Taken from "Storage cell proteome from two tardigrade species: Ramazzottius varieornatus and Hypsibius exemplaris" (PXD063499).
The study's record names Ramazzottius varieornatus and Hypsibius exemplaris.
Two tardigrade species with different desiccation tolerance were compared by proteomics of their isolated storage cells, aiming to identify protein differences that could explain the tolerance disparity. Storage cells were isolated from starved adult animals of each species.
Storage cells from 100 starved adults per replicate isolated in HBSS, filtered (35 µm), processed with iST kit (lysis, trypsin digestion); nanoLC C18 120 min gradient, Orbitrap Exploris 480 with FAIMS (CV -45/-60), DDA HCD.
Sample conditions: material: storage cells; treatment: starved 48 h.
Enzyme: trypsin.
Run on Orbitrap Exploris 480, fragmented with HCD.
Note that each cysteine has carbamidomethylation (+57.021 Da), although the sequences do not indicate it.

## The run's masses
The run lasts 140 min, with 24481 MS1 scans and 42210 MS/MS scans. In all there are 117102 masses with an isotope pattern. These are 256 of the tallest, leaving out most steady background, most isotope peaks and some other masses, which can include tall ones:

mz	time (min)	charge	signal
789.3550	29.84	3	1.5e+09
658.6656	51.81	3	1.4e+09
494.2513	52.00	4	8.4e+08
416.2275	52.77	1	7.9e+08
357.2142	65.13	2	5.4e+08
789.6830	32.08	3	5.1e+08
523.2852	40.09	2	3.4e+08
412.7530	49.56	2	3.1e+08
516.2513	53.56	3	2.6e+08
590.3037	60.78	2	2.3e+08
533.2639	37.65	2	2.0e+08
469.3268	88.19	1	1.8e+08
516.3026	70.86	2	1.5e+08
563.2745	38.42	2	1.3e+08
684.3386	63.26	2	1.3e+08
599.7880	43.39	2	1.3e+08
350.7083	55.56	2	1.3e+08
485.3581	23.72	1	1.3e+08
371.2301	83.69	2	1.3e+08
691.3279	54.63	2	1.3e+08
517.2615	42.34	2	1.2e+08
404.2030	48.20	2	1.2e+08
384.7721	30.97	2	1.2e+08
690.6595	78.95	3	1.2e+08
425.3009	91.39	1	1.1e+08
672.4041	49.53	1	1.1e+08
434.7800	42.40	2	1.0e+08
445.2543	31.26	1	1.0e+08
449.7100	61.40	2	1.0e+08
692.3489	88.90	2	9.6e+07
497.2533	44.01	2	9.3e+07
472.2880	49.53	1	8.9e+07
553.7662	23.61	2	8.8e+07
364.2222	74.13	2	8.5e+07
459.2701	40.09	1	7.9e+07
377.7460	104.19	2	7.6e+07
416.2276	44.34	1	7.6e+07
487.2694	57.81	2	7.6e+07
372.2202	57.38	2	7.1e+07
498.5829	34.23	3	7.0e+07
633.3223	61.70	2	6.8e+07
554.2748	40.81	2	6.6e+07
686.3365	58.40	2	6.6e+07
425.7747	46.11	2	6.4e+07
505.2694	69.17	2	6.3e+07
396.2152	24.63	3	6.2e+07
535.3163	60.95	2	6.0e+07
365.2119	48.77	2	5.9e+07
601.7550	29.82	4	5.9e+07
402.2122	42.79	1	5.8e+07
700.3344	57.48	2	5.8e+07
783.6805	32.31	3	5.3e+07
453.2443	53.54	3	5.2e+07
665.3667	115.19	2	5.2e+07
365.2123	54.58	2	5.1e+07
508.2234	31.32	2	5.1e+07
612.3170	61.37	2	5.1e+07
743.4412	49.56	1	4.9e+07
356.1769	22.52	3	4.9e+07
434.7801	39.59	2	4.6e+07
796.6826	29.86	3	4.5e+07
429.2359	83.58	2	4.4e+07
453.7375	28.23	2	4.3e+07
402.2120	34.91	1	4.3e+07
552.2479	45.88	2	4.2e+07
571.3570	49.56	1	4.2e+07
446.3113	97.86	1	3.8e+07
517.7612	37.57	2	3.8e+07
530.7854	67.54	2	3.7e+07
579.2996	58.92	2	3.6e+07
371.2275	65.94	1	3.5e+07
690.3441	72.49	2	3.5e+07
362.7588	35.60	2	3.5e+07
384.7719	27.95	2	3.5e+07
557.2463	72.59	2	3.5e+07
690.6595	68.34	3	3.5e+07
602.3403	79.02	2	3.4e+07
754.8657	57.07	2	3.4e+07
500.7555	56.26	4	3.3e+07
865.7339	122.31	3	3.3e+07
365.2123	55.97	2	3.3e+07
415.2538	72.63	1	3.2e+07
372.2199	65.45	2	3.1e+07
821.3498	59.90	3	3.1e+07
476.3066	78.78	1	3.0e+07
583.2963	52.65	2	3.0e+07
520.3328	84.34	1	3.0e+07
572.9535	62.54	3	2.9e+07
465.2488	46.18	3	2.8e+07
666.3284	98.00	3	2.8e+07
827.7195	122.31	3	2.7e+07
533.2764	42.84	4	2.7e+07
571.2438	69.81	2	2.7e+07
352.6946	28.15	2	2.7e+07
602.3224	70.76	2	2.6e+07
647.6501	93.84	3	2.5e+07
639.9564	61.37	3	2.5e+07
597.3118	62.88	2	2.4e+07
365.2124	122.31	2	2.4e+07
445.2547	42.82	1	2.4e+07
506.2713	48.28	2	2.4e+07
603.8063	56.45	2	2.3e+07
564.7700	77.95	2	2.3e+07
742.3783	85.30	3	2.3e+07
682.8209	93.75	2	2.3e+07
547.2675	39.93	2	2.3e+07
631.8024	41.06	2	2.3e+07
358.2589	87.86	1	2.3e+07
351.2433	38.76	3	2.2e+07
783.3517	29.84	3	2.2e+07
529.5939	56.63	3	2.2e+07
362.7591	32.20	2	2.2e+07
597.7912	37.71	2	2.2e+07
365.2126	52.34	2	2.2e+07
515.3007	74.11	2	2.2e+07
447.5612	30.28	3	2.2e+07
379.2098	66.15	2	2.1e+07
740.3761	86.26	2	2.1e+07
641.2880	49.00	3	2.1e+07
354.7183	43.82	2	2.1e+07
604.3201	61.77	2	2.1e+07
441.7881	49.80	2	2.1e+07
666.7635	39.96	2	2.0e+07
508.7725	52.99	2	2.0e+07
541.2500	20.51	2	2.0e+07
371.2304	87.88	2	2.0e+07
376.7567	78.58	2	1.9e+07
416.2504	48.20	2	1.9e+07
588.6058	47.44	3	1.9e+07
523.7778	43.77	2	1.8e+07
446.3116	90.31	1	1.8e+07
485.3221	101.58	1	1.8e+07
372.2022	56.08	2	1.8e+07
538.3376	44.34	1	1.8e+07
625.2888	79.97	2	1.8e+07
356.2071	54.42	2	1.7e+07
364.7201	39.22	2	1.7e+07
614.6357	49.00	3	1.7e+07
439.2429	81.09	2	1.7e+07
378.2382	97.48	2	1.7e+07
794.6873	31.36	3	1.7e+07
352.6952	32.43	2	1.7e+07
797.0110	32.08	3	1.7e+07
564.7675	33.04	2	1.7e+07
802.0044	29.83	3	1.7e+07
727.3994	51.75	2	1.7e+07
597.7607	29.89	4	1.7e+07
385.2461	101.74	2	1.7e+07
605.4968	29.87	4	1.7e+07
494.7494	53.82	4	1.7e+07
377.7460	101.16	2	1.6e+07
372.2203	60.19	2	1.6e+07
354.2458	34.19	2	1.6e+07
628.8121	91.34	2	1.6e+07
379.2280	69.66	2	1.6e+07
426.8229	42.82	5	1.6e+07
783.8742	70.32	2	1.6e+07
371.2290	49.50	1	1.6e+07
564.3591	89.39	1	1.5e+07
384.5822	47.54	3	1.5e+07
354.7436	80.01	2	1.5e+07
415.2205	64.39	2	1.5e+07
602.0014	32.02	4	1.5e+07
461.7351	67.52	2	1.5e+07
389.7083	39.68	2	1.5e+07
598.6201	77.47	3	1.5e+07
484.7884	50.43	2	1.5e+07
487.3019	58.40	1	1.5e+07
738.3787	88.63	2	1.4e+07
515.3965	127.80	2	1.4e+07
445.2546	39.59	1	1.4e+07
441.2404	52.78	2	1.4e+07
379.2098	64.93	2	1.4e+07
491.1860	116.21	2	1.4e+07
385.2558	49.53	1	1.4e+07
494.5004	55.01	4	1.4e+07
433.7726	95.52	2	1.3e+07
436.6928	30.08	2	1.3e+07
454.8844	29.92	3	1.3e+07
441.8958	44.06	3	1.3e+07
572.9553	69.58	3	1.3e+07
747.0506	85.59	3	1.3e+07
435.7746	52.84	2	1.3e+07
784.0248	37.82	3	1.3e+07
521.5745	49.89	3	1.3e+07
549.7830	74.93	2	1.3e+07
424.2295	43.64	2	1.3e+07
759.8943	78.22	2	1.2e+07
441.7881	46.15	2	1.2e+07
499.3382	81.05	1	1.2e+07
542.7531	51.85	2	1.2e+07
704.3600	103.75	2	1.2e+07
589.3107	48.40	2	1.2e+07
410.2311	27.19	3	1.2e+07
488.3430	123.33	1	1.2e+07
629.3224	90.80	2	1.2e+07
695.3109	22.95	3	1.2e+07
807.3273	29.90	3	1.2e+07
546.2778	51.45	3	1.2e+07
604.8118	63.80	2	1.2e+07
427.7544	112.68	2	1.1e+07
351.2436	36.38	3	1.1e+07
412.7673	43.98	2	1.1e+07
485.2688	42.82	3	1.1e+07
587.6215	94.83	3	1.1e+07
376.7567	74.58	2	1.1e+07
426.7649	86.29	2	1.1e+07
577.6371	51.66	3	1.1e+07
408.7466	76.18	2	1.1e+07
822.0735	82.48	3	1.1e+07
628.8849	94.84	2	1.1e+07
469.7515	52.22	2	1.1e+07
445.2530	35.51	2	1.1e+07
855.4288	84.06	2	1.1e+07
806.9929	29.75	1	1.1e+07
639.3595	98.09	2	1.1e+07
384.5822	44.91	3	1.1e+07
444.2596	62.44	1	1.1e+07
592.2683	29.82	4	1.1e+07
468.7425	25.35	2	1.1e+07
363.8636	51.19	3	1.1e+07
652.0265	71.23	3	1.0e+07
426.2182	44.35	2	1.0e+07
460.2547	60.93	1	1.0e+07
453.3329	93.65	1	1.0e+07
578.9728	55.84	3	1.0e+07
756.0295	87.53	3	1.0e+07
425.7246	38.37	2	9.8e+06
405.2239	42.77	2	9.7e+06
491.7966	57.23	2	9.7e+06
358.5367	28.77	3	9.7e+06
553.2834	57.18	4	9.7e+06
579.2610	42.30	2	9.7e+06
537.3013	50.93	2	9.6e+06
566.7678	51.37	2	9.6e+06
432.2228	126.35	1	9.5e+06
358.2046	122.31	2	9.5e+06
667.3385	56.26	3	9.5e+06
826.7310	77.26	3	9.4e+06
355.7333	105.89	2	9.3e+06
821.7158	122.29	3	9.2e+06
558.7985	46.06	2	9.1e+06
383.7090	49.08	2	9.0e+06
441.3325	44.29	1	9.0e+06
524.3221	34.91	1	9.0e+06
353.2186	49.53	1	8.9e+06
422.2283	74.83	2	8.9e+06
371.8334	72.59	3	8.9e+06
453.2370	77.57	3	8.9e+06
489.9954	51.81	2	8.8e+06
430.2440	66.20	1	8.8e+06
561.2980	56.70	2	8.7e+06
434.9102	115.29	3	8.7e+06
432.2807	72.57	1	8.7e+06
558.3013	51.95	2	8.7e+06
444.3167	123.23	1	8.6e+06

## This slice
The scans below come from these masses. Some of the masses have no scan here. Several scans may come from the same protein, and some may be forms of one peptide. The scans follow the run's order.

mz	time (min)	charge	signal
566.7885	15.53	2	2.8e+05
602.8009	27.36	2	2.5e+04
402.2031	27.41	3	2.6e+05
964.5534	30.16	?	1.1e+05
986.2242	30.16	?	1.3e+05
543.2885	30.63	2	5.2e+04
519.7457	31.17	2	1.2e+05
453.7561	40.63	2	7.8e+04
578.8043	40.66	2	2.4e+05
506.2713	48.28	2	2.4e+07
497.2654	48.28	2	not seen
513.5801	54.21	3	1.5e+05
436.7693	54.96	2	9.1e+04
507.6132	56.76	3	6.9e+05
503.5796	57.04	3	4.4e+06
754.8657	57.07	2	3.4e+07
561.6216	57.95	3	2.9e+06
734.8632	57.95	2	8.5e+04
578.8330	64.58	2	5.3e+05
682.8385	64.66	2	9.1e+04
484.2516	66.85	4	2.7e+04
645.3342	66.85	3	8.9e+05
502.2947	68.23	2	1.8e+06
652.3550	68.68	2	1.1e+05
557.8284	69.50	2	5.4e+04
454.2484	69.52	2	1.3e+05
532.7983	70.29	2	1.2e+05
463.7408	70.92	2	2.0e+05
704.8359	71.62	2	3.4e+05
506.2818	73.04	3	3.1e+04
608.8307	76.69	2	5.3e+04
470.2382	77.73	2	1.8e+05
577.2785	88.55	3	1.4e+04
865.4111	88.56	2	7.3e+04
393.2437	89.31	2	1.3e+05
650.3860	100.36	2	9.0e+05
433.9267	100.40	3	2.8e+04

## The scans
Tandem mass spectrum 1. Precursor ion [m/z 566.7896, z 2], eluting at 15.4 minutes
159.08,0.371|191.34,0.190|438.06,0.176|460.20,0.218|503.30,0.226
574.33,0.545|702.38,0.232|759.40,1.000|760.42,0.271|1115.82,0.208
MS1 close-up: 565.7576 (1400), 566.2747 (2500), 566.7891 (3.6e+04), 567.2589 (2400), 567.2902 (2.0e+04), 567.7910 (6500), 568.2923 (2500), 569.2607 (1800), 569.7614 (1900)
Peak labels: 503.30: y(4), 574.33: y(5) +A, 702.38: y(6) +Q, 159.08: b(2) +TG
Match: TGSQGQATQVR (prob. 99%)
Protein: Small ribosomal subunit protein eS28 (RvY_18251-1, A0A1D1W535, Ramazzottius varieornatus)

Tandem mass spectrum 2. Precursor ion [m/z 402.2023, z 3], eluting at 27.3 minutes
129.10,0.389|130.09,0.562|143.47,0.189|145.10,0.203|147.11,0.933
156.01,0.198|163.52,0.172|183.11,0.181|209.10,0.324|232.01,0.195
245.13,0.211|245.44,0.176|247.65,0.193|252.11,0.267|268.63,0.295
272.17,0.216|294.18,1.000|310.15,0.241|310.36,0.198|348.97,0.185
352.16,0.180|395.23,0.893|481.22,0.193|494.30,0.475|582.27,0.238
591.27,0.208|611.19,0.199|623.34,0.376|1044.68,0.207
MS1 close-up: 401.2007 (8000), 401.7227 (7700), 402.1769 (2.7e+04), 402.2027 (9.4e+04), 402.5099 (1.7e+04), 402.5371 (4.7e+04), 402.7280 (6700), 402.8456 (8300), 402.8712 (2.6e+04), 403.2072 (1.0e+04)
Peak labels: 147.11: y(1) +K, 294.18: y(2) +F, 395.23: y(3) +T, 494.30: y(4) +V, 247.65: y(4)^2, 623.34: y(5) +E, 310.15: b(3) +TAH, 481.22: b(5) +NG, 582.27: b(6) +T, 129.10: y(1)-H2O, 130.09: y(1)-NH3, 145.10: a(2), 209.10: internal AH, 252.11: internal HN
Match: TAHNGTEVTFK (prob. 99%)
Protein: Secretory-abundant heat soluble protein 64681 (SAHS 64681, P0CU41)

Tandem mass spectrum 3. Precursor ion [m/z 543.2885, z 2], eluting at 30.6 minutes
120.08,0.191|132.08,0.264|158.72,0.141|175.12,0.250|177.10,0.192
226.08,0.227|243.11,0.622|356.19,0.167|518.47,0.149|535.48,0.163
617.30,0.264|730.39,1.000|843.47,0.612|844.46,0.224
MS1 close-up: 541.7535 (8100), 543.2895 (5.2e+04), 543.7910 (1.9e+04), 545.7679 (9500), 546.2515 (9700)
Peak labels: 175.12: y(1) +R, 617.30: y(5), 730.39: y(6) +I, 843.47: y(7) +I, 243.11: b(2) +NQ, 356.19: b(3) +I, 226.08: b(2)-NH3
Match: NQIIAQQDR (prob. 98%)
Protein: Peptidase S1 domain-containing protein (RvY_05670-1, A0A1D1UVT7, Ramazzottius varieornatus)

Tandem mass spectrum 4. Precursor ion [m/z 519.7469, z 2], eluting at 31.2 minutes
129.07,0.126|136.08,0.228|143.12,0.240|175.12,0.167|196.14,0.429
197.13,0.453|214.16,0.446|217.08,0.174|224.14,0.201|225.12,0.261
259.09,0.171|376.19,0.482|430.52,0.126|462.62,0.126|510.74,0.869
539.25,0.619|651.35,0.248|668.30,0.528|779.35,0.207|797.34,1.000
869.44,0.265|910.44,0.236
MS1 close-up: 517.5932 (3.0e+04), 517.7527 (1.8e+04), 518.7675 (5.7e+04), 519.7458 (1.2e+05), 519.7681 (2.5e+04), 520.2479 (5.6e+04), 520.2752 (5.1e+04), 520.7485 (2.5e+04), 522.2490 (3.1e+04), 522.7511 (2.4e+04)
Peak labels: 175.12: y(1) +R, 376.19: y(3) +SN, 539.25: y(4) +Y, 668.30: y(5) +E, 797.34: y(6) +E, 910.44: y(7) +L, 779.35: y(6)-H2O, 224.14: b(2)-H2O, 225.12: b(2)-NH3, 214.16: a(2), 510.74: precursor-H2O^2, 259.09: internal EE, 136.08: Y immonium
Match: QLEEYSNR (prob. 99%)
Protein: Long-chain-fatty-acid--CoA ligase (BV898_07273, A0A1W0WTW5)

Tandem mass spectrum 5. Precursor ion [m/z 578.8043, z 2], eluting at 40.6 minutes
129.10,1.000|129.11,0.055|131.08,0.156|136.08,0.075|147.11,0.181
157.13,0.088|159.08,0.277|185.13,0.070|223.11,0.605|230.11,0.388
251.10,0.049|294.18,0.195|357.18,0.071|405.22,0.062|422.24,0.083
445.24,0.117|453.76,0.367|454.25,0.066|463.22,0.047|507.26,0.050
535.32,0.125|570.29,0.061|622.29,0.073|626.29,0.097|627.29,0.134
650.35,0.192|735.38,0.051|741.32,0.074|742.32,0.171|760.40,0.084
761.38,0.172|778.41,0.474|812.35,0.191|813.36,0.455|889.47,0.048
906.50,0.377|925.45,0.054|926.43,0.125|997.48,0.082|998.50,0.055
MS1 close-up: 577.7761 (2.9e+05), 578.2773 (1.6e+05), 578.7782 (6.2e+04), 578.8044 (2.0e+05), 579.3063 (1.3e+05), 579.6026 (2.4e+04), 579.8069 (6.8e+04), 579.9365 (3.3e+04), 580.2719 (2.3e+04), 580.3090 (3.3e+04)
Peak labels: 147.11: y(1) +K, 294.18: y(2) +F, 422.24: y(3) +Q, 535.32: y(4) +I, 650.35: y(5) +D, 778.41: y(6) +Q, 906.50: y(7) +K, 453.76: y(7)^2, 251.10: b(2) +SY, 507.26: b(4) +KQ, 622.29: b(5) +D, 735.38: b(6) +I, 129.10: y(1)-H2O, 405.22: y(3)-NH3, 760.40: y(6)-H2O, 761.38: y(6)-NH3, 889.47: y(7)-NH3, 445.24: y(7)-NH3^2, 223.11: a(2), 570.29: precursor-NH3^2, 357.18: internal QDI, 136.08: Y immonium
Match: SYKQDIQFK (prob. 99%)
Protein: Secretory-abundant heat soluble protein 64681 (SAHS 64681, P0CU41)
Probably mixed in: SAALADYSNSR (2+), giving 159.08: b(2), 230.11: b(3), 626.29: y(5), 741.32: y(6), 812.35: y(7)

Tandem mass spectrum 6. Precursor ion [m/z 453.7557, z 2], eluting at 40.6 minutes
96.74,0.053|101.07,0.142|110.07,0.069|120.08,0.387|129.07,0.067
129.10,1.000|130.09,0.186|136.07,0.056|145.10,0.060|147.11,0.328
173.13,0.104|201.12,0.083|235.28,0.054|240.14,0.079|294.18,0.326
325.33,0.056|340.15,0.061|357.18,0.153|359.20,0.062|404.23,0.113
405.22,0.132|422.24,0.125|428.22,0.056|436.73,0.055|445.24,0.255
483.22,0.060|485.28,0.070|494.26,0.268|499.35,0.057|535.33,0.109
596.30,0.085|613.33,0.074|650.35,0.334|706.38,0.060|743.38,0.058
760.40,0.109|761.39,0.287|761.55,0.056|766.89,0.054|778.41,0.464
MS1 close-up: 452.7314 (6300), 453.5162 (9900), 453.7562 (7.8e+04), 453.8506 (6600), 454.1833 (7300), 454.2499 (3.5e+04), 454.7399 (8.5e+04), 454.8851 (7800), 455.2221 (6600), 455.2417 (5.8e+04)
Relative to scan 5, this peptide measures about 250.10 Da lighter. The two peak together, so the shorter may have broken off the longer in the ion source. The peaks in common include that scan's y(1), y(2), y(3), y(4), y(5) and y(6). Shifted by that mass: that scan's b(6) to 485.28 (b(4) here).
Peak labels: 147.11: y(1) +K, 294.18: y(2) +F, 422.24: y(3) +Q, 535.33: y(4) +I, 650.35: y(5) +D, 778.41: y(6) +Q, 485.28: b(4), 613.33: b(5) +Q, 760.40: b(6) +F, 129.10: y(1)-H2O, 130.09: y(1)-NH3, 404.23: y(3)-H2O, 405.22: y(3)-NH3, 761.39: y(6)-NH3, 240.14: b(2)-NH3, 596.30: b(5)-NH3, 743.38: b(6)-NH3, 445.24: precursor-NH3^2, 357.18: internal QDI, 101.07: Q immonium, 120.08: F immonium
Match: KQDIQFK (prob. 99%)
Protein: Secretory-abundant heat soluble protein 64681 (SAHS 64681, P0CU41)

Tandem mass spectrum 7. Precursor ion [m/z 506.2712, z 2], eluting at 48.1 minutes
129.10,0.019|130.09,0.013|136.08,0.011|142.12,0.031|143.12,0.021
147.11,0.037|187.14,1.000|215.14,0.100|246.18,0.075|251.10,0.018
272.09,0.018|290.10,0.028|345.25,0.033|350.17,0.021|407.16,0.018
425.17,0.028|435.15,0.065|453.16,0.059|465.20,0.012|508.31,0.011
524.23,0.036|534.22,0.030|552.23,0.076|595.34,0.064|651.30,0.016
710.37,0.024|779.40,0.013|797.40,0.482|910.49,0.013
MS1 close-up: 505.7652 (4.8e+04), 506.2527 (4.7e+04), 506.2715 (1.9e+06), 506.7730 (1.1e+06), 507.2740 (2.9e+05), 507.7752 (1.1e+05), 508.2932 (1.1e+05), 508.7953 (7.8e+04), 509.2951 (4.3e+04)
Peak labels: 147.11: y(1) +K, 246.18: y(2) +V, 345.25: y(3) +V, 508.31: y(4) +Y, 595.34: y(5) +S, 710.37: y(6) +D, 797.40: y(7) +S, 910.49: y(8) +I, 215.14: b(2) +TI, 129.10: y(1)-H2O, 130.09: y(1)-NH3, 779.40: y(7)-H2O, 187.14: a(2), 251.10: internal SY, 272.09: internal SDS-H2O, 290.10: internal SDS, 350.17: internal SYV, 453.16: internal SDSY, 465.20: internal DSYV, 136.08: Y immonium
Match: TISDSYVVK (prob. 99%)
Protein: Secretory-abundant heat soluble protein 64681 (SAHS 64681, P0CU41)

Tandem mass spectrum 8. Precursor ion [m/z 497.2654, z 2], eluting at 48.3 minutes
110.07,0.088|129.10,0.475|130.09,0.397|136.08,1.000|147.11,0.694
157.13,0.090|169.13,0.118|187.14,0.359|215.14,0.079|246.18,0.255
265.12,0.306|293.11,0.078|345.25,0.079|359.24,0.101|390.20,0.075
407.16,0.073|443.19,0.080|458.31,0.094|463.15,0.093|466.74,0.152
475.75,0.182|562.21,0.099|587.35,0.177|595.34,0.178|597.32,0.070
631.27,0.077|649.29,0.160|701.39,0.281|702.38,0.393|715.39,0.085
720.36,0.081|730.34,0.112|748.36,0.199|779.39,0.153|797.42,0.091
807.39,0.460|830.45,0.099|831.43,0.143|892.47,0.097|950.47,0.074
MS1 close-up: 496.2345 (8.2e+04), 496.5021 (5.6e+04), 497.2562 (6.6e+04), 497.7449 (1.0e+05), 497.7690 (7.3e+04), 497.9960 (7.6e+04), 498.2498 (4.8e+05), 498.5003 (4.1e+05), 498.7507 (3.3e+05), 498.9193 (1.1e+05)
Peak labels: 147.11: y(1) +K, 246.18: y(2) +V, 345.25: y(3) +V, 595.34: y(5) +SY, 779.39: y(7) +SD[-18.0106], 390.20: y(7)^2, 892.47: y(8) +I, 215.14: b(2) +TI, 649.29: b(6), 748.36: b(7) +V, 129.10: y(1)-H2O, 130.09: y(1)-NH3, 631.27: b(6)-H2O, 730.34: b(7)-H2O, 187.14: a(2), 720.36: a(7), 136.08: Y immonium
Match: TISD[-18.0106]SYVVK (prob. 45%); TIS[-18.0106]DSYVVK (prob. 40%)
These differ only in where the modification sits.
Protein: Secretory-abundant heat soluble protein 64681 (SAHS 64681, P0CU41)

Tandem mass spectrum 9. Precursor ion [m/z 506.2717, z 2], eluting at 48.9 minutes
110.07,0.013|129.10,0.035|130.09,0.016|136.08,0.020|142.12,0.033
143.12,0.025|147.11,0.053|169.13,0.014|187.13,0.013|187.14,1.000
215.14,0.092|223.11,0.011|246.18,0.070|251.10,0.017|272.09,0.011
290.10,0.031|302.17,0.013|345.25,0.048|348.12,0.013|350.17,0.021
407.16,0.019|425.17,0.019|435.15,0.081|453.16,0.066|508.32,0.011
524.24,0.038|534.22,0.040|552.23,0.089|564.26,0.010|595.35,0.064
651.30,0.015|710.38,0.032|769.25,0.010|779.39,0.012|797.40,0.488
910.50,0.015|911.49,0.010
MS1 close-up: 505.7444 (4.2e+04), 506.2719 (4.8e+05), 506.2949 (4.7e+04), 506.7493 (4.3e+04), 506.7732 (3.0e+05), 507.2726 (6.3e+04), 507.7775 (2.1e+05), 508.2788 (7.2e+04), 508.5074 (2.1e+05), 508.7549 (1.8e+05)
The same precursor as scan 7. Shared peaks include scan 7's y(1), y(2), y(3), y(4), y(5), y(6), y(7) and y(8).
Peak labels: 147.11: y(1) +K, 246.18: y(2) +V, 345.25: y(3) +V, 508.32: y(4) +Y, 595.35: y(5) +S, 710.38: y(6) +D, 797.40: y(7) +S, 910.50: y(8) +I, 215.14: b(2) +TI, 302.17: b(3) +S, 129.10: y(1)-H2O, 130.09: y(1)-NH3, 779.39: y(7)-H2O, 187.14: a(2), 223.11: internal SY-CO, 251.10: internal SY, 272.09: internal SDS-H2O, 290.10: internal SDS, 350.17: internal SYV, 453.16: internal SDSY, 136.08: Y immonium
Match: TISDSYVVK (prob. 99%)
Protein: Secretory-abundant heat soluble protein 64681 (SAHS 64681, P0CU41)

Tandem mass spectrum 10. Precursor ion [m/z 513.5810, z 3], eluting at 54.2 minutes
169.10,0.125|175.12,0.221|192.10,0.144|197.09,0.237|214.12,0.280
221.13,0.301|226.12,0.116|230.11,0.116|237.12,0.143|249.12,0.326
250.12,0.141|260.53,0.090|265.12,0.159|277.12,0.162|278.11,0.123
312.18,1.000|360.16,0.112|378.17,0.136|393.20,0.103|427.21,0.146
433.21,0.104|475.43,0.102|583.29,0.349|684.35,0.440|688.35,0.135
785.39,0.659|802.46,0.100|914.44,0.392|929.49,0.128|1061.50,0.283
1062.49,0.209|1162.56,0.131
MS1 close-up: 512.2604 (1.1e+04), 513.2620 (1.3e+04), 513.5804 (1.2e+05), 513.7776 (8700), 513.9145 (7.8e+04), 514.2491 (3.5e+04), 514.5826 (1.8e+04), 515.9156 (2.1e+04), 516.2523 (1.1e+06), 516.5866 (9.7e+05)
Peak labels: 175.12: y(1) +R, 312.18: y(2) +H, 427.21: y(3) +D, 583.29: y(5) +GV, 684.35: y(6) +T, 785.39: y(7) +T, 393.20: y(7)^2, 914.44: y(8) +E, 1061.50: y(9) +F, 1162.56: y(10) +T, 214.12: b(2) +VN, 197.09: b(2)-NH3, 360.16: b(3)-NH3, 221.13: internal TF-CO, 237.12: internal YT-CO, 249.12: internal TF, 250.12: internal NY-CO, 265.12: internal YT, 277.12: internal FE, 278.11: internal NY, 378.17: internal TFE
Match: VNYTFETTGVDHR (prob. 99%)
Protein: NADH dehydrogenase [ubiquinone] 1 beta subcomplex subunit 8, mitochondrial (BV898_01167, A0A1W0XBS1)

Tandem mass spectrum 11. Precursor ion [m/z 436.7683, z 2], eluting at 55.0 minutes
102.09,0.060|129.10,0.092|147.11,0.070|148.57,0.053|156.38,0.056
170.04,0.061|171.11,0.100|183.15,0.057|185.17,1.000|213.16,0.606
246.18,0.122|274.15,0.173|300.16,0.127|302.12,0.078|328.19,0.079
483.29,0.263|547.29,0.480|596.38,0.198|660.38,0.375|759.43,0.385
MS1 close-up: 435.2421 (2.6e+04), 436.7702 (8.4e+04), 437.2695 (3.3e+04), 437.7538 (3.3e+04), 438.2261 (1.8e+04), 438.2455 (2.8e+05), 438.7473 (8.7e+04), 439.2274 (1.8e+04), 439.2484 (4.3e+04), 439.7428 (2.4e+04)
Peak labels: 147.11: y(1) +K, 246.18: y(2) +V, 547.29: y(5) +PGM[+15.9949], 274.15: y(5)^2, 660.38: y(6) +L, 213.16: b(2) +IV, 129.10: y(1)-H2O, 483.29: y(5)-CH4SO, 596.38: y(6)-CH4SO, 185.17: a(2), 302.12: internal PGM[+15.9949]
Match: IVLPGM[+15.9949]VK (prob. 90%)
Protein: Very-long-chain 3-oxoacyl-CoA reductase-B (BV898_05776, A0A1W0WYD8)

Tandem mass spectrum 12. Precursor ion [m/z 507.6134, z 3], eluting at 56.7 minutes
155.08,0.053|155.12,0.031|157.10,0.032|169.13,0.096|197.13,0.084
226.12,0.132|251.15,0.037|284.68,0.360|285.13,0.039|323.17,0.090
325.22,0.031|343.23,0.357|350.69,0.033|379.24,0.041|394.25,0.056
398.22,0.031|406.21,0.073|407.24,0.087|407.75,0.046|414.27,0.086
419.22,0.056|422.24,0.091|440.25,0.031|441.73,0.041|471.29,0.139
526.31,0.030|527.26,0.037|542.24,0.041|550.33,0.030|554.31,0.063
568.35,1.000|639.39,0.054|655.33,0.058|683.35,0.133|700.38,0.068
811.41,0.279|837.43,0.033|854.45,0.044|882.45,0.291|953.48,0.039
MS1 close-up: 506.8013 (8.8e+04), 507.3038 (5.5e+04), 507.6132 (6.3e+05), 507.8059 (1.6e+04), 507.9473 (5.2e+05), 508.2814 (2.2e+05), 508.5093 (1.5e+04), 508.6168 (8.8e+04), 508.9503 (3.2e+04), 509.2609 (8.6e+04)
Peak labels: 343.23: y(3) +PVK, 414.27: y(4) +A, 471.29: y(5) +G, 568.35: y(6) +P, 284.68: y(6)^2, 639.39: y(7) +A, 157.10: b(2) +GV, 407.24: b(4) +IH, 554.31: b(5) +F, 683.35: b(6) +E, 811.41: b(7) +Q, 406.21: b(7)^2, 882.45: b(8) +A, 441.73: b(8)^2, 953.48: b(9) +A, 325.22: y(3)-H2O, 379.24: a(4), 526.31: a(5), 854.45: a(8), 155.08: internal PG, 169.13: internal PV-CO, 197.13: internal PV, 226.12: internal APG, 251.15: internal IH, 285.13: internal HF, 323.17: internal PGAP, 398.22: internal IHF, 422.24: internal PGAPV, 527.26: internal IHFE, 542.24: internal HFEQ
Match: GVIHFEQAAPGAPVK (prob. 99%)
Protein: Superoxide dismutase [Cu-Zn] (BV898_17930, A0A9X6NIG7)

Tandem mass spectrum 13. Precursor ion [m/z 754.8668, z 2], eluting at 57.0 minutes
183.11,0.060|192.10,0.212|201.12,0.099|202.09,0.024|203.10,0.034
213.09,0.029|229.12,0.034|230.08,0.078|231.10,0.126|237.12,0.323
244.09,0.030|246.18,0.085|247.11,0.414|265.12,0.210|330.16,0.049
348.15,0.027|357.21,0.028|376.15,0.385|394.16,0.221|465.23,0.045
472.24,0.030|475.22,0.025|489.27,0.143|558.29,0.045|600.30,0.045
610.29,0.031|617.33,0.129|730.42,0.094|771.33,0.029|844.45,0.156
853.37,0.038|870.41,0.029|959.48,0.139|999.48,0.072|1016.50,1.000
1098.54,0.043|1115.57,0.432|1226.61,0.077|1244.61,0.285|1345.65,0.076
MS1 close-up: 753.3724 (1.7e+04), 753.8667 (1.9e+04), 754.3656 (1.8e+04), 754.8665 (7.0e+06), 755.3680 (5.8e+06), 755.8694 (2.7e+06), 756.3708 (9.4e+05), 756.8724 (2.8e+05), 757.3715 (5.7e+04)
Peak labels: 246.18: y(2) +VK, 489.27: y(4) +NE, 617.33: y(5) +Q, 730.42: y(6) +L, 844.45: y(7) +N, 959.48: y(8) +D, 1016.50: y(9) +G, 1115.57: y(10) +V, 558.29: y(10)^2, 1244.61: y(11) +E, 1345.65: y(12) +T, 265.12: b(2) +YT, 394.16: b(3) +E, 357.21: y(3)-H2O, 472.24: y(4)-NH3, 600.30: y(5)-NH3, 999.48: y(9)-NH3, 1098.54: y(10)-NH3, 1226.61: y(11)-H2O, 247.11: b(2)-H2O, 376.15: b(3)-H2O, 475.22: b(4)-H2O, 237.12: a(2), 201.12: internal EV-CO, 203.10: internal TE-CO, 213.09: internal TE-H2O, 229.12: internal EV, 231.10: internal TE, 244.09: internal NE, 330.16: internal TEV
Match: YTEVGDNLQNEVK (prob. 99%)
Protein: Secretory-abundant heat soluble protein 64681 (SAHS 64681, P0CU41)

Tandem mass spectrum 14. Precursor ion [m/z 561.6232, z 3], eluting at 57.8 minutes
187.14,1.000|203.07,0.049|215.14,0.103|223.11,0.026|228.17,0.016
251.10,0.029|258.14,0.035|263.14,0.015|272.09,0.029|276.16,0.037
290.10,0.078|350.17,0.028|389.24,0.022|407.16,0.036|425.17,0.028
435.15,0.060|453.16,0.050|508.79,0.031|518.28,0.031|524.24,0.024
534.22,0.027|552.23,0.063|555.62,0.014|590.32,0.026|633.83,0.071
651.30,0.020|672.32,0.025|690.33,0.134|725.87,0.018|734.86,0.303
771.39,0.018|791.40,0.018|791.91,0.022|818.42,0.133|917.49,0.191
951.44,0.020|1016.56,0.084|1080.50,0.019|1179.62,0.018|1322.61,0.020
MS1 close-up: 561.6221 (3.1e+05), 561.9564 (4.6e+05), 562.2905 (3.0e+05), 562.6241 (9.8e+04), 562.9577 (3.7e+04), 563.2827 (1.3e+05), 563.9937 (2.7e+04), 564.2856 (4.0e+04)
Relative to scan 9, this peptide measures about 671.32 Da heavier. The peaks in common include that scan's b(2). Shifted by that mass: that scan's y(1) to 818.42 (y(7) here), y(2) to 917.49 (y(8) here), y(3) to 1016.56 (y(9) here), y(4) to 1179.62 (y(10) here).
Peak labels: 276.16: y(2) +EK, 389.24: y(3) +L, 518.28: y(4) +E, 690.33: y(6) +GD, 818.42: y(7) +K, 917.49: y(8) +V, 1016.56: y(9) +V, 508.79: y(9)^2, 1179.62: y(10) +Y, 590.32: y(10)^2, 633.83: y(11)^2 +S, 734.86: y(13)^2 +SD, 791.40: y(14)^2 +I, 215.14: b(2) +TI, 258.14: y(2)-H2O, 672.32: y(6)-H2O, 187.14: a(2), 555.62: precursor-H2O^3, 203.07: internal SD, 223.11: internal SY-CO, 228.17: internal VK, 251.10: internal SY, 263.14: internal YV, 272.09: internal SDS-H2O, 290.10: internal SDS, 350.17: internal SYV, 453.16: internal SDSY, 791.91: y(14)^2 M+1
Match: TISDSYVVKGDELEK (prob. 99%)
Protein: Secretory-abundant heat soluble protein 64681 (SAHS 64681, P0CU41)

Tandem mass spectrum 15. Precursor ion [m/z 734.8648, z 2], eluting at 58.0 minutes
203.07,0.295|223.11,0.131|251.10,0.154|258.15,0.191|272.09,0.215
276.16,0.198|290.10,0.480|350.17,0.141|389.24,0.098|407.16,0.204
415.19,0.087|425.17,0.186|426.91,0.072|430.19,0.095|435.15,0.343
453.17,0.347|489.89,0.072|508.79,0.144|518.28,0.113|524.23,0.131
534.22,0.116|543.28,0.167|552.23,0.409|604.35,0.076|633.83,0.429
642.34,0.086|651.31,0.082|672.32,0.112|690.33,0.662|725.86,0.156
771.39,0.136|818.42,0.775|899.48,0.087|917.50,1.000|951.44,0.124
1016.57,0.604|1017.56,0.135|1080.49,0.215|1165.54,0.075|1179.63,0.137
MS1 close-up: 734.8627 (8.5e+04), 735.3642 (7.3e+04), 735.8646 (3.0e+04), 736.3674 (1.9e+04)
Compared with scan 14, the neutral mass is about 214.13 Da lighter. The two peak together, so the shorter may have broken off the longer in the ion source. Shared peaks include scan 14's y(4), y(6), y(7), y(8), y(9), y(9)^2, y(10) and y(11)^2.
Peak labels: 276.16: y(2) +EK, 389.24: y(3) +L, 518.28: y(4) +E, 690.33: y(6) +GD, 818.42: y(7) +K, 917.50: y(8) +V, 1016.57: y(9) +V, 508.79: y(9)^2, 1179.63: y(10) +Y, 633.83: y(11)^2 +S, 203.07: b(2) +SD, 290.10: b(3) +S, 453.17: b(4) +Y, 552.23: b(5) +V, 651.31: b(6) +V, 951.44: b(9) +KGD, 1080.49: b(10) +E, 258.15: y(2)-H2O, 672.32: y(6)-H2O, 899.48: y(8)-H2O, 272.09: b(3)-H2O, 435.15: b(4)-H2O, 534.22: b(5)-H2O, 425.17: a(4), 524.23: a(5), 725.86: precursor-H2O^2, 223.11: internal SY-CO, 251.10: internal SY, 350.17: internal SYV, 415.19: internal GDEL, 430.19: internal KGDE
Match: SDSYVVKGDELEK (prob. 99%)
Protein: Secretory-abundant heat soluble protein 64681 (SAHS 64681, P0CU41)

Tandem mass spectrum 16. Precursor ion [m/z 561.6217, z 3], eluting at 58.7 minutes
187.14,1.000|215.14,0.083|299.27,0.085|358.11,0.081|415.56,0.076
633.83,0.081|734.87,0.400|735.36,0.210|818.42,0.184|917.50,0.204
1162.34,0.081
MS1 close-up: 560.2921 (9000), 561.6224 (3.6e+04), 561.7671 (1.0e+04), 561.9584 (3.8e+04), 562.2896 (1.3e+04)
Same precursor as scan 14. The peaks in common include that scan's b(2), y(7), y(8), y(11)^2 and y(13)^2.
Peak labels: 818.42: y(7), 917.50: y(8) +V, 633.83: y(11)^2 +SYV, 734.87: y(13)^2 +SD, 215.14: b(2) +TI, 187.14: a(2)
Match: TISDSYVVKGDELEK (prob. 90%)
Protein: Secretory-abundant heat soluble protein 64681 (SAHS 64681, P0CU41)

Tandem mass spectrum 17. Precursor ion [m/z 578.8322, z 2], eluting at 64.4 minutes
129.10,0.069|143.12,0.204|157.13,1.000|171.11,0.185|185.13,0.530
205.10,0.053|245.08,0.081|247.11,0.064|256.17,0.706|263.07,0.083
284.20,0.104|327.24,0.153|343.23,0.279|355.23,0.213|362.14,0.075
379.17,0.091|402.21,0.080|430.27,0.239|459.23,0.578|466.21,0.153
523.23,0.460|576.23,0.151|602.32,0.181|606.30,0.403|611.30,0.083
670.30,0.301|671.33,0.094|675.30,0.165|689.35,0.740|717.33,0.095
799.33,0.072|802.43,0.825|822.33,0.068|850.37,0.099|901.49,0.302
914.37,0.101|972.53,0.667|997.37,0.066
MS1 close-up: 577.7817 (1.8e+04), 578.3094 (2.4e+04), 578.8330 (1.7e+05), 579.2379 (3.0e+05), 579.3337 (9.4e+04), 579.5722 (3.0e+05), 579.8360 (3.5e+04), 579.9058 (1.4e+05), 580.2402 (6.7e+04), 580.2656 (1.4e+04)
Peak labels: 343.23: y(3) +PVK, 430.27: y(4) +S, 602.32: y(6) +GD, 689.35: y(7) +S, 802.43: y(8) +L, 901.49: y(9) +V, 972.53: y(10) +A, 185.13: b(2) +AI, 256.17: b(3) +A, 355.23: b(4) +V, 129.10: y(1)-H2O, 671.33: y(7)-H2O, 157.13: a(2), 327.24: a(4), 143.12: internal AV-CO, 171.11: internal AV, 284.20: internal IAV
Match: AIAVLSGDSPVK (prob. 99%)
Protein: Superoxide dismutase [Cu-Zn] (BV898_17930, A0A9X6NIG7)

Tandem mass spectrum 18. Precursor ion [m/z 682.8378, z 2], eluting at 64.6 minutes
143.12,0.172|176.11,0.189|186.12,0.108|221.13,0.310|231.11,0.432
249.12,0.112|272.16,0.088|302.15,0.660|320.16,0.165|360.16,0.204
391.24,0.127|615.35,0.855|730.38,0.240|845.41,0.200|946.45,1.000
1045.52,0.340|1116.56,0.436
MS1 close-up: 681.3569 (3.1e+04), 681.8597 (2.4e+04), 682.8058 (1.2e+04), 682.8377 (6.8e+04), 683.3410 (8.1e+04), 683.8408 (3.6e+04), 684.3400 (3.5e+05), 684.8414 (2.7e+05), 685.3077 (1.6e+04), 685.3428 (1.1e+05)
Peak labels: 615.35: y(5), 730.38: y(6) +D, 845.41: y(7) +D, 946.45: y(8) +T, 1045.52: y(9) +V, 1116.56: y(10) +A, 249.12: b(2) +FT, 320.16: b(3) +A, 231.11: b(2)-H2O, 302.15: b(3)-H2O, 221.13: a(2), 272.16: internal TAV
Match: FTAVTDDPETLR (prob. 99%)
Protein: LIM and SH3 domain protein Lasp (BV898_06969, A0A1W0WUS5)

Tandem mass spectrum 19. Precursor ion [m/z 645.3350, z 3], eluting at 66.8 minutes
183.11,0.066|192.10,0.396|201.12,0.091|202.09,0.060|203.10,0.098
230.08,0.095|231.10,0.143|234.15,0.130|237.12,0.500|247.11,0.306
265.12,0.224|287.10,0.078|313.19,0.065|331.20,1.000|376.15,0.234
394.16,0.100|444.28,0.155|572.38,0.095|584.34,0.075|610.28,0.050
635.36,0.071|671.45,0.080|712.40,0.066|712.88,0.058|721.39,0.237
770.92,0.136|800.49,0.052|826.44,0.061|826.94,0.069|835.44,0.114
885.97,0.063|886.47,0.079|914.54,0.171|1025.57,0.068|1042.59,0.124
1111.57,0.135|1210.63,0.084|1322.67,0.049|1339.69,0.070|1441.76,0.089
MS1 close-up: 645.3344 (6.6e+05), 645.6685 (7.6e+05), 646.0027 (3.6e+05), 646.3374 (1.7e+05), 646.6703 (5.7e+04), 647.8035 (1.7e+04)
Compared with scan 13, the neutral mass is about 425.26 Da heavier. Recurring here: scan 13's b(2) and b(3). Moved by the same mass, divided by the ion's charge: that scan's y(2) to 671.45 (y(6) here), y(4) to 914.54 (y(8) here), y(5) to 1042.59 (y(9) here), y(9) to 1441.76 (y(13) here), y(10)^2 to 770.92 (y(14)^2 here).
Peak labels: 234.15: y(2) +SK, 331.20: y(3) +P, 444.28: y(4) +I, 572.38: y(5) +K, 671.45: y(6) +V, 800.49: y(7) +E, 914.54: y(8) +N, 1042.59: y(9) +Q, 635.36: y(11)^2 +NL, 1441.76: y(13) +GD, 721.39: y(13)^2, 770.92: y(14)^2 +V, 835.44: y(15)^2 +E, 885.97: y(16)^2 +T, 265.12: b(2) +YT, 394.16: b(3) +E, 313.19: y(3)-H2O, 1025.57: y(9)-NH3, 712.88: y(13)-NH3^2, 826.44: y(15)-H2O^2, 826.94: y(15)-NH3^2, 247.11: b(2)-H2O, 376.15: b(3)-H2O, 237.12: a(2), 203.10: internal TE-CO, 231.10: internal TE, 287.10: internal GDN, 886.47: y(16)^2 M+1
Match: YTEVGDNLQNEVKIPSK (prob. 99%)
Protein: Secretory-abundant heat soluble protein 64681 (SAHS 64681, P0CU41)

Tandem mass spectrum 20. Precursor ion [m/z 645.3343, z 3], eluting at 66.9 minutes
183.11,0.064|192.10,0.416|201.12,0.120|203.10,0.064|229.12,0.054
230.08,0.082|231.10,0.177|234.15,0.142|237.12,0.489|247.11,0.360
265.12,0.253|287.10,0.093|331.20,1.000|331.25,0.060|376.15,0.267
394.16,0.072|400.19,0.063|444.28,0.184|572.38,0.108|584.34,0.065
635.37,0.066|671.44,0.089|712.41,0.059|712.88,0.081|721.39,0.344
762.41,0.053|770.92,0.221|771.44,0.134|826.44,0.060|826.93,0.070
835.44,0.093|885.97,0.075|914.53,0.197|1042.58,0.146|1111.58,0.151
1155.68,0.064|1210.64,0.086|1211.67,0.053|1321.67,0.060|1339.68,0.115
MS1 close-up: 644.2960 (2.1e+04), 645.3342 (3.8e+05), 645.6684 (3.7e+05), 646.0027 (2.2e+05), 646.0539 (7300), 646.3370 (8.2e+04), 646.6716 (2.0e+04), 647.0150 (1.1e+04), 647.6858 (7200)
The same precursor as scan 19 and at about the same time. Shared peaks include scan 19's y(5), y(6), y(8), y(11)^2, y(13)^2, y(14)^2, y(15)^2 and y(16)^2.
Peak labels: 234.15: y(2) +SK, 331.20: y(3) +P, 444.28: y(4) +I, 572.38: y(5) +K, 671.44: y(6) +V, 914.53: y(8) +NE, 1155.68: y(10) +LQ, 635.37: y(11)^2 +N, 721.39: y(13)^2 +GD, 770.92: y(14)^2 +V, 835.44: y(15)^2 +E, 885.97: y(16)^2 +T, 265.12: b(2) +YT, 394.16: b(3) +E, 712.88: y(13)-NH3^2, 762.41: y(14)-NH3^2, 826.44: y(15)-H2O^2, 826.93: y(15)-NH3^2, 247.11: b(2)-H2O, 376.15: b(3)-H2O, 237.12: a(2), 201.12: internal EV-CO, 203.10: internal TE-CO, 229.12: internal EV, 231.10: internal TE, 287.10: internal GDN, 400.19: internal GDNL
Match: YTEVGDNLQNEVKIPSK (prob. 99%)
Protein: Secretory-abundant heat soluble protein 64681 (SAHS 64681, P0CU41)

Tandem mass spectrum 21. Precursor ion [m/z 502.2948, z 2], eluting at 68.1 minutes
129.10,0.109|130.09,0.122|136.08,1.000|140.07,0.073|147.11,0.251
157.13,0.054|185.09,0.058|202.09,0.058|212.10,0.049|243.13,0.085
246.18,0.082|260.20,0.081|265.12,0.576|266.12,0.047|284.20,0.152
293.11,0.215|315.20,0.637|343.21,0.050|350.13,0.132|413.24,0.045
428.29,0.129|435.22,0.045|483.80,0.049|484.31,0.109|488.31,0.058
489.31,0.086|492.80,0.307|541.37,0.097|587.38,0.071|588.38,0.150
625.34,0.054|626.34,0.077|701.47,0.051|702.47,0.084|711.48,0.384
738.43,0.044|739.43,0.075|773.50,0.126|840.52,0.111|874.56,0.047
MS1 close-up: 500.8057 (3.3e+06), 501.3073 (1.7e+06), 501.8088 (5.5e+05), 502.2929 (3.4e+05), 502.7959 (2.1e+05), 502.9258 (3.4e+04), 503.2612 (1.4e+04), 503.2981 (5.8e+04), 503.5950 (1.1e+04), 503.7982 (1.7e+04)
Peak labels: 147.11: y(1) +K, 315.20: y(3) +PA, 428.29: y(4) +L, 541.37: y(5) +I, 711.48: y(7) +GI, 840.52: y(8) +E, 293.11: b(2) +YE, 350.13: b(3) +G, 129.10: y(1)-H2O, 130.09: y(1)-NH3, 265.12: a(2), 284.20: internal GII, 413.24: internal EGII, 136.08: Y immonium
Match: YEGIILPAK (prob. 99%)
Protein: 60S ribosomal protein L11 (RvY_17174-1, A0A1D1W579, Ramazzottius varieornatus)

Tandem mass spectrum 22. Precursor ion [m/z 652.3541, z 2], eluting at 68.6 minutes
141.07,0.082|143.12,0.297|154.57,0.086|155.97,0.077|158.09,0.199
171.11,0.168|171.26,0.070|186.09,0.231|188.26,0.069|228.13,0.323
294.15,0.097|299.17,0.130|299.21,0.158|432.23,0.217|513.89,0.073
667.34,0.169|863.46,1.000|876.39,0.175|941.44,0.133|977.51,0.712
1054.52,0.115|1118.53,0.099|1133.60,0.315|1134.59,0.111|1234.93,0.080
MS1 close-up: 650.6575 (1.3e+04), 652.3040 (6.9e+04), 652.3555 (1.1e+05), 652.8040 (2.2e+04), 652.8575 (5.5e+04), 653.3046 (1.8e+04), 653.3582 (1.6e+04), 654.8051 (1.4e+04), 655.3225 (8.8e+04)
Peak labels: 667.34: y(5), 863.46: y(7) +PV, 432.23: y(7)^2, 977.51: y(8) +N, 1133.60: y(10) +GV, 171.11: b(2) +AV, 228.13: b(3) +G, 158.09: y(1)-NH3, 143.12: a(2)
Match: AVGVNPVETYVR (prob. 90%)
Protein: Quinone oxidoreductase (BV898_05873, A0A1W0WXZ2)

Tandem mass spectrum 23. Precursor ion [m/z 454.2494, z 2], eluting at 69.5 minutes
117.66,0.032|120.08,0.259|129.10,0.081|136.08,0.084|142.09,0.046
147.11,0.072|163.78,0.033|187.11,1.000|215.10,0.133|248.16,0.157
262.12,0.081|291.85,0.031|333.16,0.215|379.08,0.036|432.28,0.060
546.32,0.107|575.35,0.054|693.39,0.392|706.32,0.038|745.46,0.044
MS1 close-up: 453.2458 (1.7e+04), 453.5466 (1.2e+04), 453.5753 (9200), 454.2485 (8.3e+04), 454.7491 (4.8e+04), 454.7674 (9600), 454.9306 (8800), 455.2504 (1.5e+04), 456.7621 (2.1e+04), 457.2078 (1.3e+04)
Peak labels: 147.11: y(1) +K, 248.16: y(2) +T, 432.28: y(4) +AI, 546.32: y(5) +N, 693.39: y(6) +F, 215.10: b(2) +DV, 129.10: y(1)-H2O, 187.11: a(2), 262.12: internal FN, 333.16: internal FNA, 120.08: F immonium
Match: DVFNAITK (prob. 90%)
Protein: Long-chain-fatty-acid--CoA ligase (BV898_07273, A0A1W0WTW5)

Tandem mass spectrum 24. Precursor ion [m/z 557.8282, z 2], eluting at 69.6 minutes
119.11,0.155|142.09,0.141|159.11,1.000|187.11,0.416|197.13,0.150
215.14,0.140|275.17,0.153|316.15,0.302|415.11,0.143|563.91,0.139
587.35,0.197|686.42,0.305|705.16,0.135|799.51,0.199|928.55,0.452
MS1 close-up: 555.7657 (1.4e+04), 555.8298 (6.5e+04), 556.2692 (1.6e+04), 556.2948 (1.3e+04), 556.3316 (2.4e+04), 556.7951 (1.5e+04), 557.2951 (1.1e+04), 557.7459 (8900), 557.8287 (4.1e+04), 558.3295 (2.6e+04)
Peak labels: 275.17: y(3) +GAK, 686.42: y(7), 799.51: y(8) +I, 928.55: y(9) +E, 187.11: b(2) +SV, 316.15: b(3) +E, 159.11: a(2)
Match: SVEIVQALGAK (prob. 99%)
Protein: Uncharacterized protein (BV898_01327, A0A1W0XBD0)

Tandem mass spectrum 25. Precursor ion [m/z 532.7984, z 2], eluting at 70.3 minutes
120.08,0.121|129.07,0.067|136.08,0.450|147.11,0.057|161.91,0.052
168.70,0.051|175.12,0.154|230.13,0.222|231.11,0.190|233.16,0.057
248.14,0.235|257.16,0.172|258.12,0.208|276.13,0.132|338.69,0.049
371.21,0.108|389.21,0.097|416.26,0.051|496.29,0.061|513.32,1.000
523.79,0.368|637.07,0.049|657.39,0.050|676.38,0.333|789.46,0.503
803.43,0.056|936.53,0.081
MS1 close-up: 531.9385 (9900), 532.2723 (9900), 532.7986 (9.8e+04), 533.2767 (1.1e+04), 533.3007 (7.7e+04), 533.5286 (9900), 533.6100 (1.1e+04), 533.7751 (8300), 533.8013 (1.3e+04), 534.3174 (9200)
Peak labels: 175.12: y(1) +R, 416.26: y(4) +AAV, 513.32: y(5) +P, 257.16: y(5)^2, 676.38: y(6) +Y, 338.69: y(6)^2, 789.46: y(7) +L, 936.53: y(8) +F, 276.13: b(2) +QF, 389.21: b(3) +L, 496.29: y(5)-NH3, 258.12: b(2)-H2O, 371.21: b(3)-H2O, 248.14: a(2), 523.79: precursor-H2O^2, 120.08: F immonium, 136.08: Y immonium
Match: QFLYPAAVR (prob. 99%)
Protein: Uncharacterized protein (BV898_01327, A0A1W0XBD0)

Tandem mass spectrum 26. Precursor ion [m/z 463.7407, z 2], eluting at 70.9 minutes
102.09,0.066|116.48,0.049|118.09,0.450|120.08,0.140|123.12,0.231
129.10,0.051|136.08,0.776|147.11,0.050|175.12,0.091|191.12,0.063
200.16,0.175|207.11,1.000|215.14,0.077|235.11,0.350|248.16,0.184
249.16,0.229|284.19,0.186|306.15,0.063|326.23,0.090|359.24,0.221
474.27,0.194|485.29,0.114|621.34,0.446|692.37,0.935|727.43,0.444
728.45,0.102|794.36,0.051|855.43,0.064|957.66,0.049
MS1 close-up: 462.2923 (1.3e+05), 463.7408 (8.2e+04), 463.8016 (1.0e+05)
Peak labels: 175.12: y(1) +R, 359.24: y(3) +LA, 474.27: y(4) +D, 621.34: y(5) +F, 692.37: y(6) +A, 855.43: y(7) +Y, 235.11: b(2) +AY, 306.15: b(3) +A, 207.11: a(2), 120.08: F immonium, 136.08: Y immonium
Match: AYAFDLAR (prob. 99%)
Protein: Very-long-chain 3-oxoacyl-CoA reductase-B (BV898_05776, A0A1W0WYD8)

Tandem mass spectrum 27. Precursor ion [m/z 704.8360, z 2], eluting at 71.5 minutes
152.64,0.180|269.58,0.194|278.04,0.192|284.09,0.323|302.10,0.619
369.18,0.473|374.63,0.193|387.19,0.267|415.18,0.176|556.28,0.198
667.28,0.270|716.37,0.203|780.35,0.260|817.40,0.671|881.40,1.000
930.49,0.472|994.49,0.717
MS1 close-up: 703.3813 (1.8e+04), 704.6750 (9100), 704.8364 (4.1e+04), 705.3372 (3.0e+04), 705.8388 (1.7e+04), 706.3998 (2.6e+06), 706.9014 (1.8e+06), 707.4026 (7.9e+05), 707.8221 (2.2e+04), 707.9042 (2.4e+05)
Peak labels: 667.28: y(5), 780.35: y(6) +L, 881.40: y(7) +T, 994.49: y(8) +L, 302.10: b(3) +EGD, 415.18: b(4) +I, 817.40: y(7)-CH4SO, 930.49: y(8)-CH4SO, 284.09: b(3)-H2O
Match: EGDILTLM[+15.9949]ESER (prob. 90%)
Protein: Small ribosomal subunit protein eS28 (RvY_18251-1, A0A1D1W535, Ramazzottius varieornatus)

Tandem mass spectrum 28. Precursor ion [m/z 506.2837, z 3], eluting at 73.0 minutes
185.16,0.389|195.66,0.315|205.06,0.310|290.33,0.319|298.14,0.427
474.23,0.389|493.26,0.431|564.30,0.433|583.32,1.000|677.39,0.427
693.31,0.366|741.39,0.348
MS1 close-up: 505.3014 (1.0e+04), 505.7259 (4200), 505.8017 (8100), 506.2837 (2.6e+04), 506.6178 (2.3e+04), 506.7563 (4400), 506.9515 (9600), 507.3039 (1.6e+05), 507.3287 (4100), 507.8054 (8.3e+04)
Peak labels: 493.26: y(5), 564.30: y(6) +A, 677.39: y(7) +I, 741.39: b(9)
Match: TGVANAAGVVIATTSGK (prob. 90%)
Protein: Uncharacterized protein (BV898_01327, A0A1W0XBD0)

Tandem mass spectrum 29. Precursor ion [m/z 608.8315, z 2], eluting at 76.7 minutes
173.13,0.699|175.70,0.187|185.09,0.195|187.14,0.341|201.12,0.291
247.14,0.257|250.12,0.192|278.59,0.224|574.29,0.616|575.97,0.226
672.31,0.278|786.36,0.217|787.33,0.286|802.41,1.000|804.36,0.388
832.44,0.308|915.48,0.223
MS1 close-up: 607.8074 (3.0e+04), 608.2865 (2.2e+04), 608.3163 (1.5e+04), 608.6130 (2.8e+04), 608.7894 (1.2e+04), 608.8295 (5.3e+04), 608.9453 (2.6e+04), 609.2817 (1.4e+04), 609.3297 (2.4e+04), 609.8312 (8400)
Peak labels: 574.29: y(5), 802.41: y(7) +DI, 915.48: y(8) +I, 201.12: b(2) +SL, 173.13: a(2)
Match: SLTIDIGNEVR (prob. 90%)
Protein: BET1-like protein (BV898_08289, A0A1W0WR37)

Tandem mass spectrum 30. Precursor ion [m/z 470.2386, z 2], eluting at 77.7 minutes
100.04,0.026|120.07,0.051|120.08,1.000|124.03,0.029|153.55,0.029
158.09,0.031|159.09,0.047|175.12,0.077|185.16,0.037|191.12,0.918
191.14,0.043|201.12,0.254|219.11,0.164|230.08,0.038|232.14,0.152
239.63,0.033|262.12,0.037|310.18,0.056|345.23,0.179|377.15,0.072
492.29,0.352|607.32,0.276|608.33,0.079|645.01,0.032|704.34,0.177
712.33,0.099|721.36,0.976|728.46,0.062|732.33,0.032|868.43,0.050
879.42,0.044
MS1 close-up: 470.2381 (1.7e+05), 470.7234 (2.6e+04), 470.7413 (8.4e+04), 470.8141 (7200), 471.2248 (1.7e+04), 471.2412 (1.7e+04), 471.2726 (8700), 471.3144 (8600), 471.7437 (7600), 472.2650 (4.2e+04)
Peak labels: 175.12: y(1) +R, 232.14: y(2) +G, 345.23: y(3) +L, 492.29: y(4) +F, 607.32: y(5) +D, 721.36: y(6) +N, 868.43: y(7) +F, 219.11: b(2) +AF, 158.09: y(1)-NH3, 704.34: y(6)-NH3, 191.12: a(2), 230.08: internal ND, 262.12: internal FN, 377.15: internal FND, 120.08: F immonium
Match: AFNDFLGR (prob. 99%)
Protein: Very-long-chain 3-oxoacyl-CoA reductase-B (BV898_05776, A0A1W0WYD8)

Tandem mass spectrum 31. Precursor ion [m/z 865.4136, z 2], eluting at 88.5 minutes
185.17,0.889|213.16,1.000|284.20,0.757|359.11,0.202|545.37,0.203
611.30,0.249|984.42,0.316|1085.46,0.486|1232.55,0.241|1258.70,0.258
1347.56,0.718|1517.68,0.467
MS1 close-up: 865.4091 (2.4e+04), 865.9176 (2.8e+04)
Peak labels: 611.30: y(5), 984.42: y(8) +EDE, 1085.46: y(9) +T, 1232.55: y(10) +F, 1347.56: y(11) +D, 1517.68: y(13) +AV, 213.16: b(2) +VI, 284.20: b(3) +A, 185.17: a(2)
Match: VIAVDFTEDESVYDK (prob. 99%)
Protein: Very-long-chain 3-oxoacyl-CoA reductase-B (BV898_05776, A0A1W0WYD8)

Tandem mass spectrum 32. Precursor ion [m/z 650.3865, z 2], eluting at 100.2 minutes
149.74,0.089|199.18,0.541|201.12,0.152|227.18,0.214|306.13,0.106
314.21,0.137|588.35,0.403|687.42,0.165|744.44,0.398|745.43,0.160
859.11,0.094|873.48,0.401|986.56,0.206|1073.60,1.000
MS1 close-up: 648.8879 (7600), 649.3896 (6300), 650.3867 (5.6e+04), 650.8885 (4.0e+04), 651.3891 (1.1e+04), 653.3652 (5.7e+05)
Peak labels: 588.35: y(6), 687.42: y(7) +V, 744.44: y(8) +G, 873.48: y(9) +E, 986.56: y(10) +L, 1073.60: y(11) +S, 227.18: b(2) +LI, 314.21: b(3) +S, 199.18: a(2), 201.12: internal IS
Match: LISLEGVGSVLGR (prob. 99%)
Protein: Superoxide dismutase [Cu-Zn] (BV898_17930, A0A9X6NIG7)

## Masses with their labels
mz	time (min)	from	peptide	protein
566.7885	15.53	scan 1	TGSQGQATQVR	Small ribosomal subunit protein eS28 (A0A1D1W535)
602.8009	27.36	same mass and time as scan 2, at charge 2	TAHNGTEVTFK	SAHS 64681
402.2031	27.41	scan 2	TAHNGTEVTFK	SAHS 64681
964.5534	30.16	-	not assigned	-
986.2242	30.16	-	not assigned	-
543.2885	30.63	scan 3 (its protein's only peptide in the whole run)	NQIIAQQDR	Peptidase S1 domain-containing protein (A0A1D1UVT7) (rests on one peptide)
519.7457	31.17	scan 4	QLEEYSNR	Long-chain-fatty-acid--CoA ligase (A0A1W0WTW5)
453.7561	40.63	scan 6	KQDIQFK	SAHS 64681
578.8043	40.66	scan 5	SYKQDIQFK	SAHS 64681
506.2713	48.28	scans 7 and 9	TISDSYVVK	SAHS 64681
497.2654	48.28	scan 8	TISD[-18.0106]SYVVK (site uncertain)	SAHS 64681
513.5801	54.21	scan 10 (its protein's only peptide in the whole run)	VNYTFETTGVDHR	NADH dehydrogenase [ubiquinone] 1 beta subcomplex subunit 8, mitochondrial (A0A1W0XBS1) (rests on one peptide)
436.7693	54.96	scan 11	IVLPGM[+15.9949]VK	Very-long-chain 3-oxoacyl-CoA reductase-B (A0A1W0WYD8)
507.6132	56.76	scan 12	GVIHFEQAAPGAPVK	Superoxide dismutase [Cu-Zn] (A0A9X6NIG7)
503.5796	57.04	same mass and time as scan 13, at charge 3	YTEVGDNLQNEVK	SAHS 64681
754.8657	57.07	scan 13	YTEVGDNLQNEVK	SAHS 64681
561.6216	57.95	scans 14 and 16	TISDSYVVKGDELEK	SAHS 64681
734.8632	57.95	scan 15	SDSYVVKGDELEK	SAHS 64681
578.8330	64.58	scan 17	AIAVLSGDSPVK	Superoxide dismutase [Cu-Zn] (A0A9X6NIG7)
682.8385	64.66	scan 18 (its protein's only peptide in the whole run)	FTAVTDDPETLR	LIM and SH3 domain protein Lasp (A0A1W0WUS5) (rests on one peptide)
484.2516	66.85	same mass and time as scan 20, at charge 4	YTEVGDNLQNEVKIPSK	SAHS 64681
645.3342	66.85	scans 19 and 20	YTEVGDNLQNEVKIPSK	SAHS 64681
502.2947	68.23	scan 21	YEGIILPAK	60S ribosomal protein L11 (A0A1D1W579)
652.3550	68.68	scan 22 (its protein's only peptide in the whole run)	AVGVNPVETYVR	Quinone oxidoreductase (A0A1W0WXZ2) (rests on one peptide)
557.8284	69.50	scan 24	SVEIVQALGAK	Uncharacterized protein (A0A1W0XBD0)
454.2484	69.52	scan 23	DVFNAITK	Long-chain-fatty-acid--CoA ligase (A0A1W0WTW5)
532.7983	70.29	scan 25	QFLYPAAVR	Uncharacterized protein (A0A1W0XBD0)
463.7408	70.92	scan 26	AYAFDLAR	Very-long-chain 3-oxoacyl-CoA reductase-B (A0A1W0WYD8)
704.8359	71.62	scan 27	EGDILTLM[+15.9949]ESER	Small ribosomal subunit protein eS28 (A0A1D1W535)
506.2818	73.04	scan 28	TGVANAAGVVIATTSGK	Uncharacterized protein (A0A1W0XBD0)
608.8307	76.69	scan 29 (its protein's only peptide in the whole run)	SLTIDIGNEVR	BET1-like protein (A0A1W0WR37) (rests on one peptide)
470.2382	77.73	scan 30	AFNDFLGR	Very-long-chain 3-oxoacyl-CoA reductase-B (A0A1W0WYD8)
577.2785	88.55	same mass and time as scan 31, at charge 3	VIAVDFTEDESVYDK	Very-long-chain 3-oxoacyl-CoA reductase-B (A0A1W0WYD8)
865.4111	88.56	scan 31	VIAVDFTEDESVYDK	Very-long-chain 3-oxoacyl-CoA reductase-B (A0A1W0WYD8)
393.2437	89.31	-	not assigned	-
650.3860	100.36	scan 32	LISLEGVGSVLGR	Superoxide dismutase [Cu-Zn] (A0A9X6NIG7)
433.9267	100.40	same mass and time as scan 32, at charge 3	LISLEGVGSVLGR	Superoxide dismutase [Cu-Zn] (A0A9X6NIG7)

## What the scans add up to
- Scans 1 and 27: 2 peptides of Small ribosomal subunit protein eS28 (RvY_18251-1, A0A1D1W535, Ramazzottius varieornatus). These scans cover residues 17-27 and 48-59 of its 65 residues.
- Scans 2, 5, 6, 7, 8, 9, 13, 14, 15, 16, 19 and 20: 8 peptides of Secretory-abundant heat soluble protein 64681 (SAHS 64681, P0CU41). These scans cover residues 90-98, 105-132 and 135-149 of its 172 residues.
- Scans 4 and 23: 2 peptides of Long-chain-fatty-acid--CoA ligase (BV898_07273, A0A1W0WTW5). These scans cover residues 136-143 and 666-673 of its 678 residues.
- Scans 11, 26, 30 and 31: 4 peptides of Very-long-chain 3-oxoacyl-CoA reductase-B (BV898_05776, A0A1W0WYD8). These scans cover residues 72-79, 112-126, 180-187 and 216-223 of its 327 residues.
- Scans 12, 17 and 32: 3 peptides of Superoxide dismutase [Cu-Zn] (BV898_17930, A0A9X6NIG7). These scans cover residues 6-32 and 105-117 of its 157 residues.
- Scans 24, 25 and 28: 3 peptides of Uncharacterized protein (BV898_01327, A0A1W0XBD0). These scans cover residues 172-188, 285-295 and 331-339 of its 1090 residues.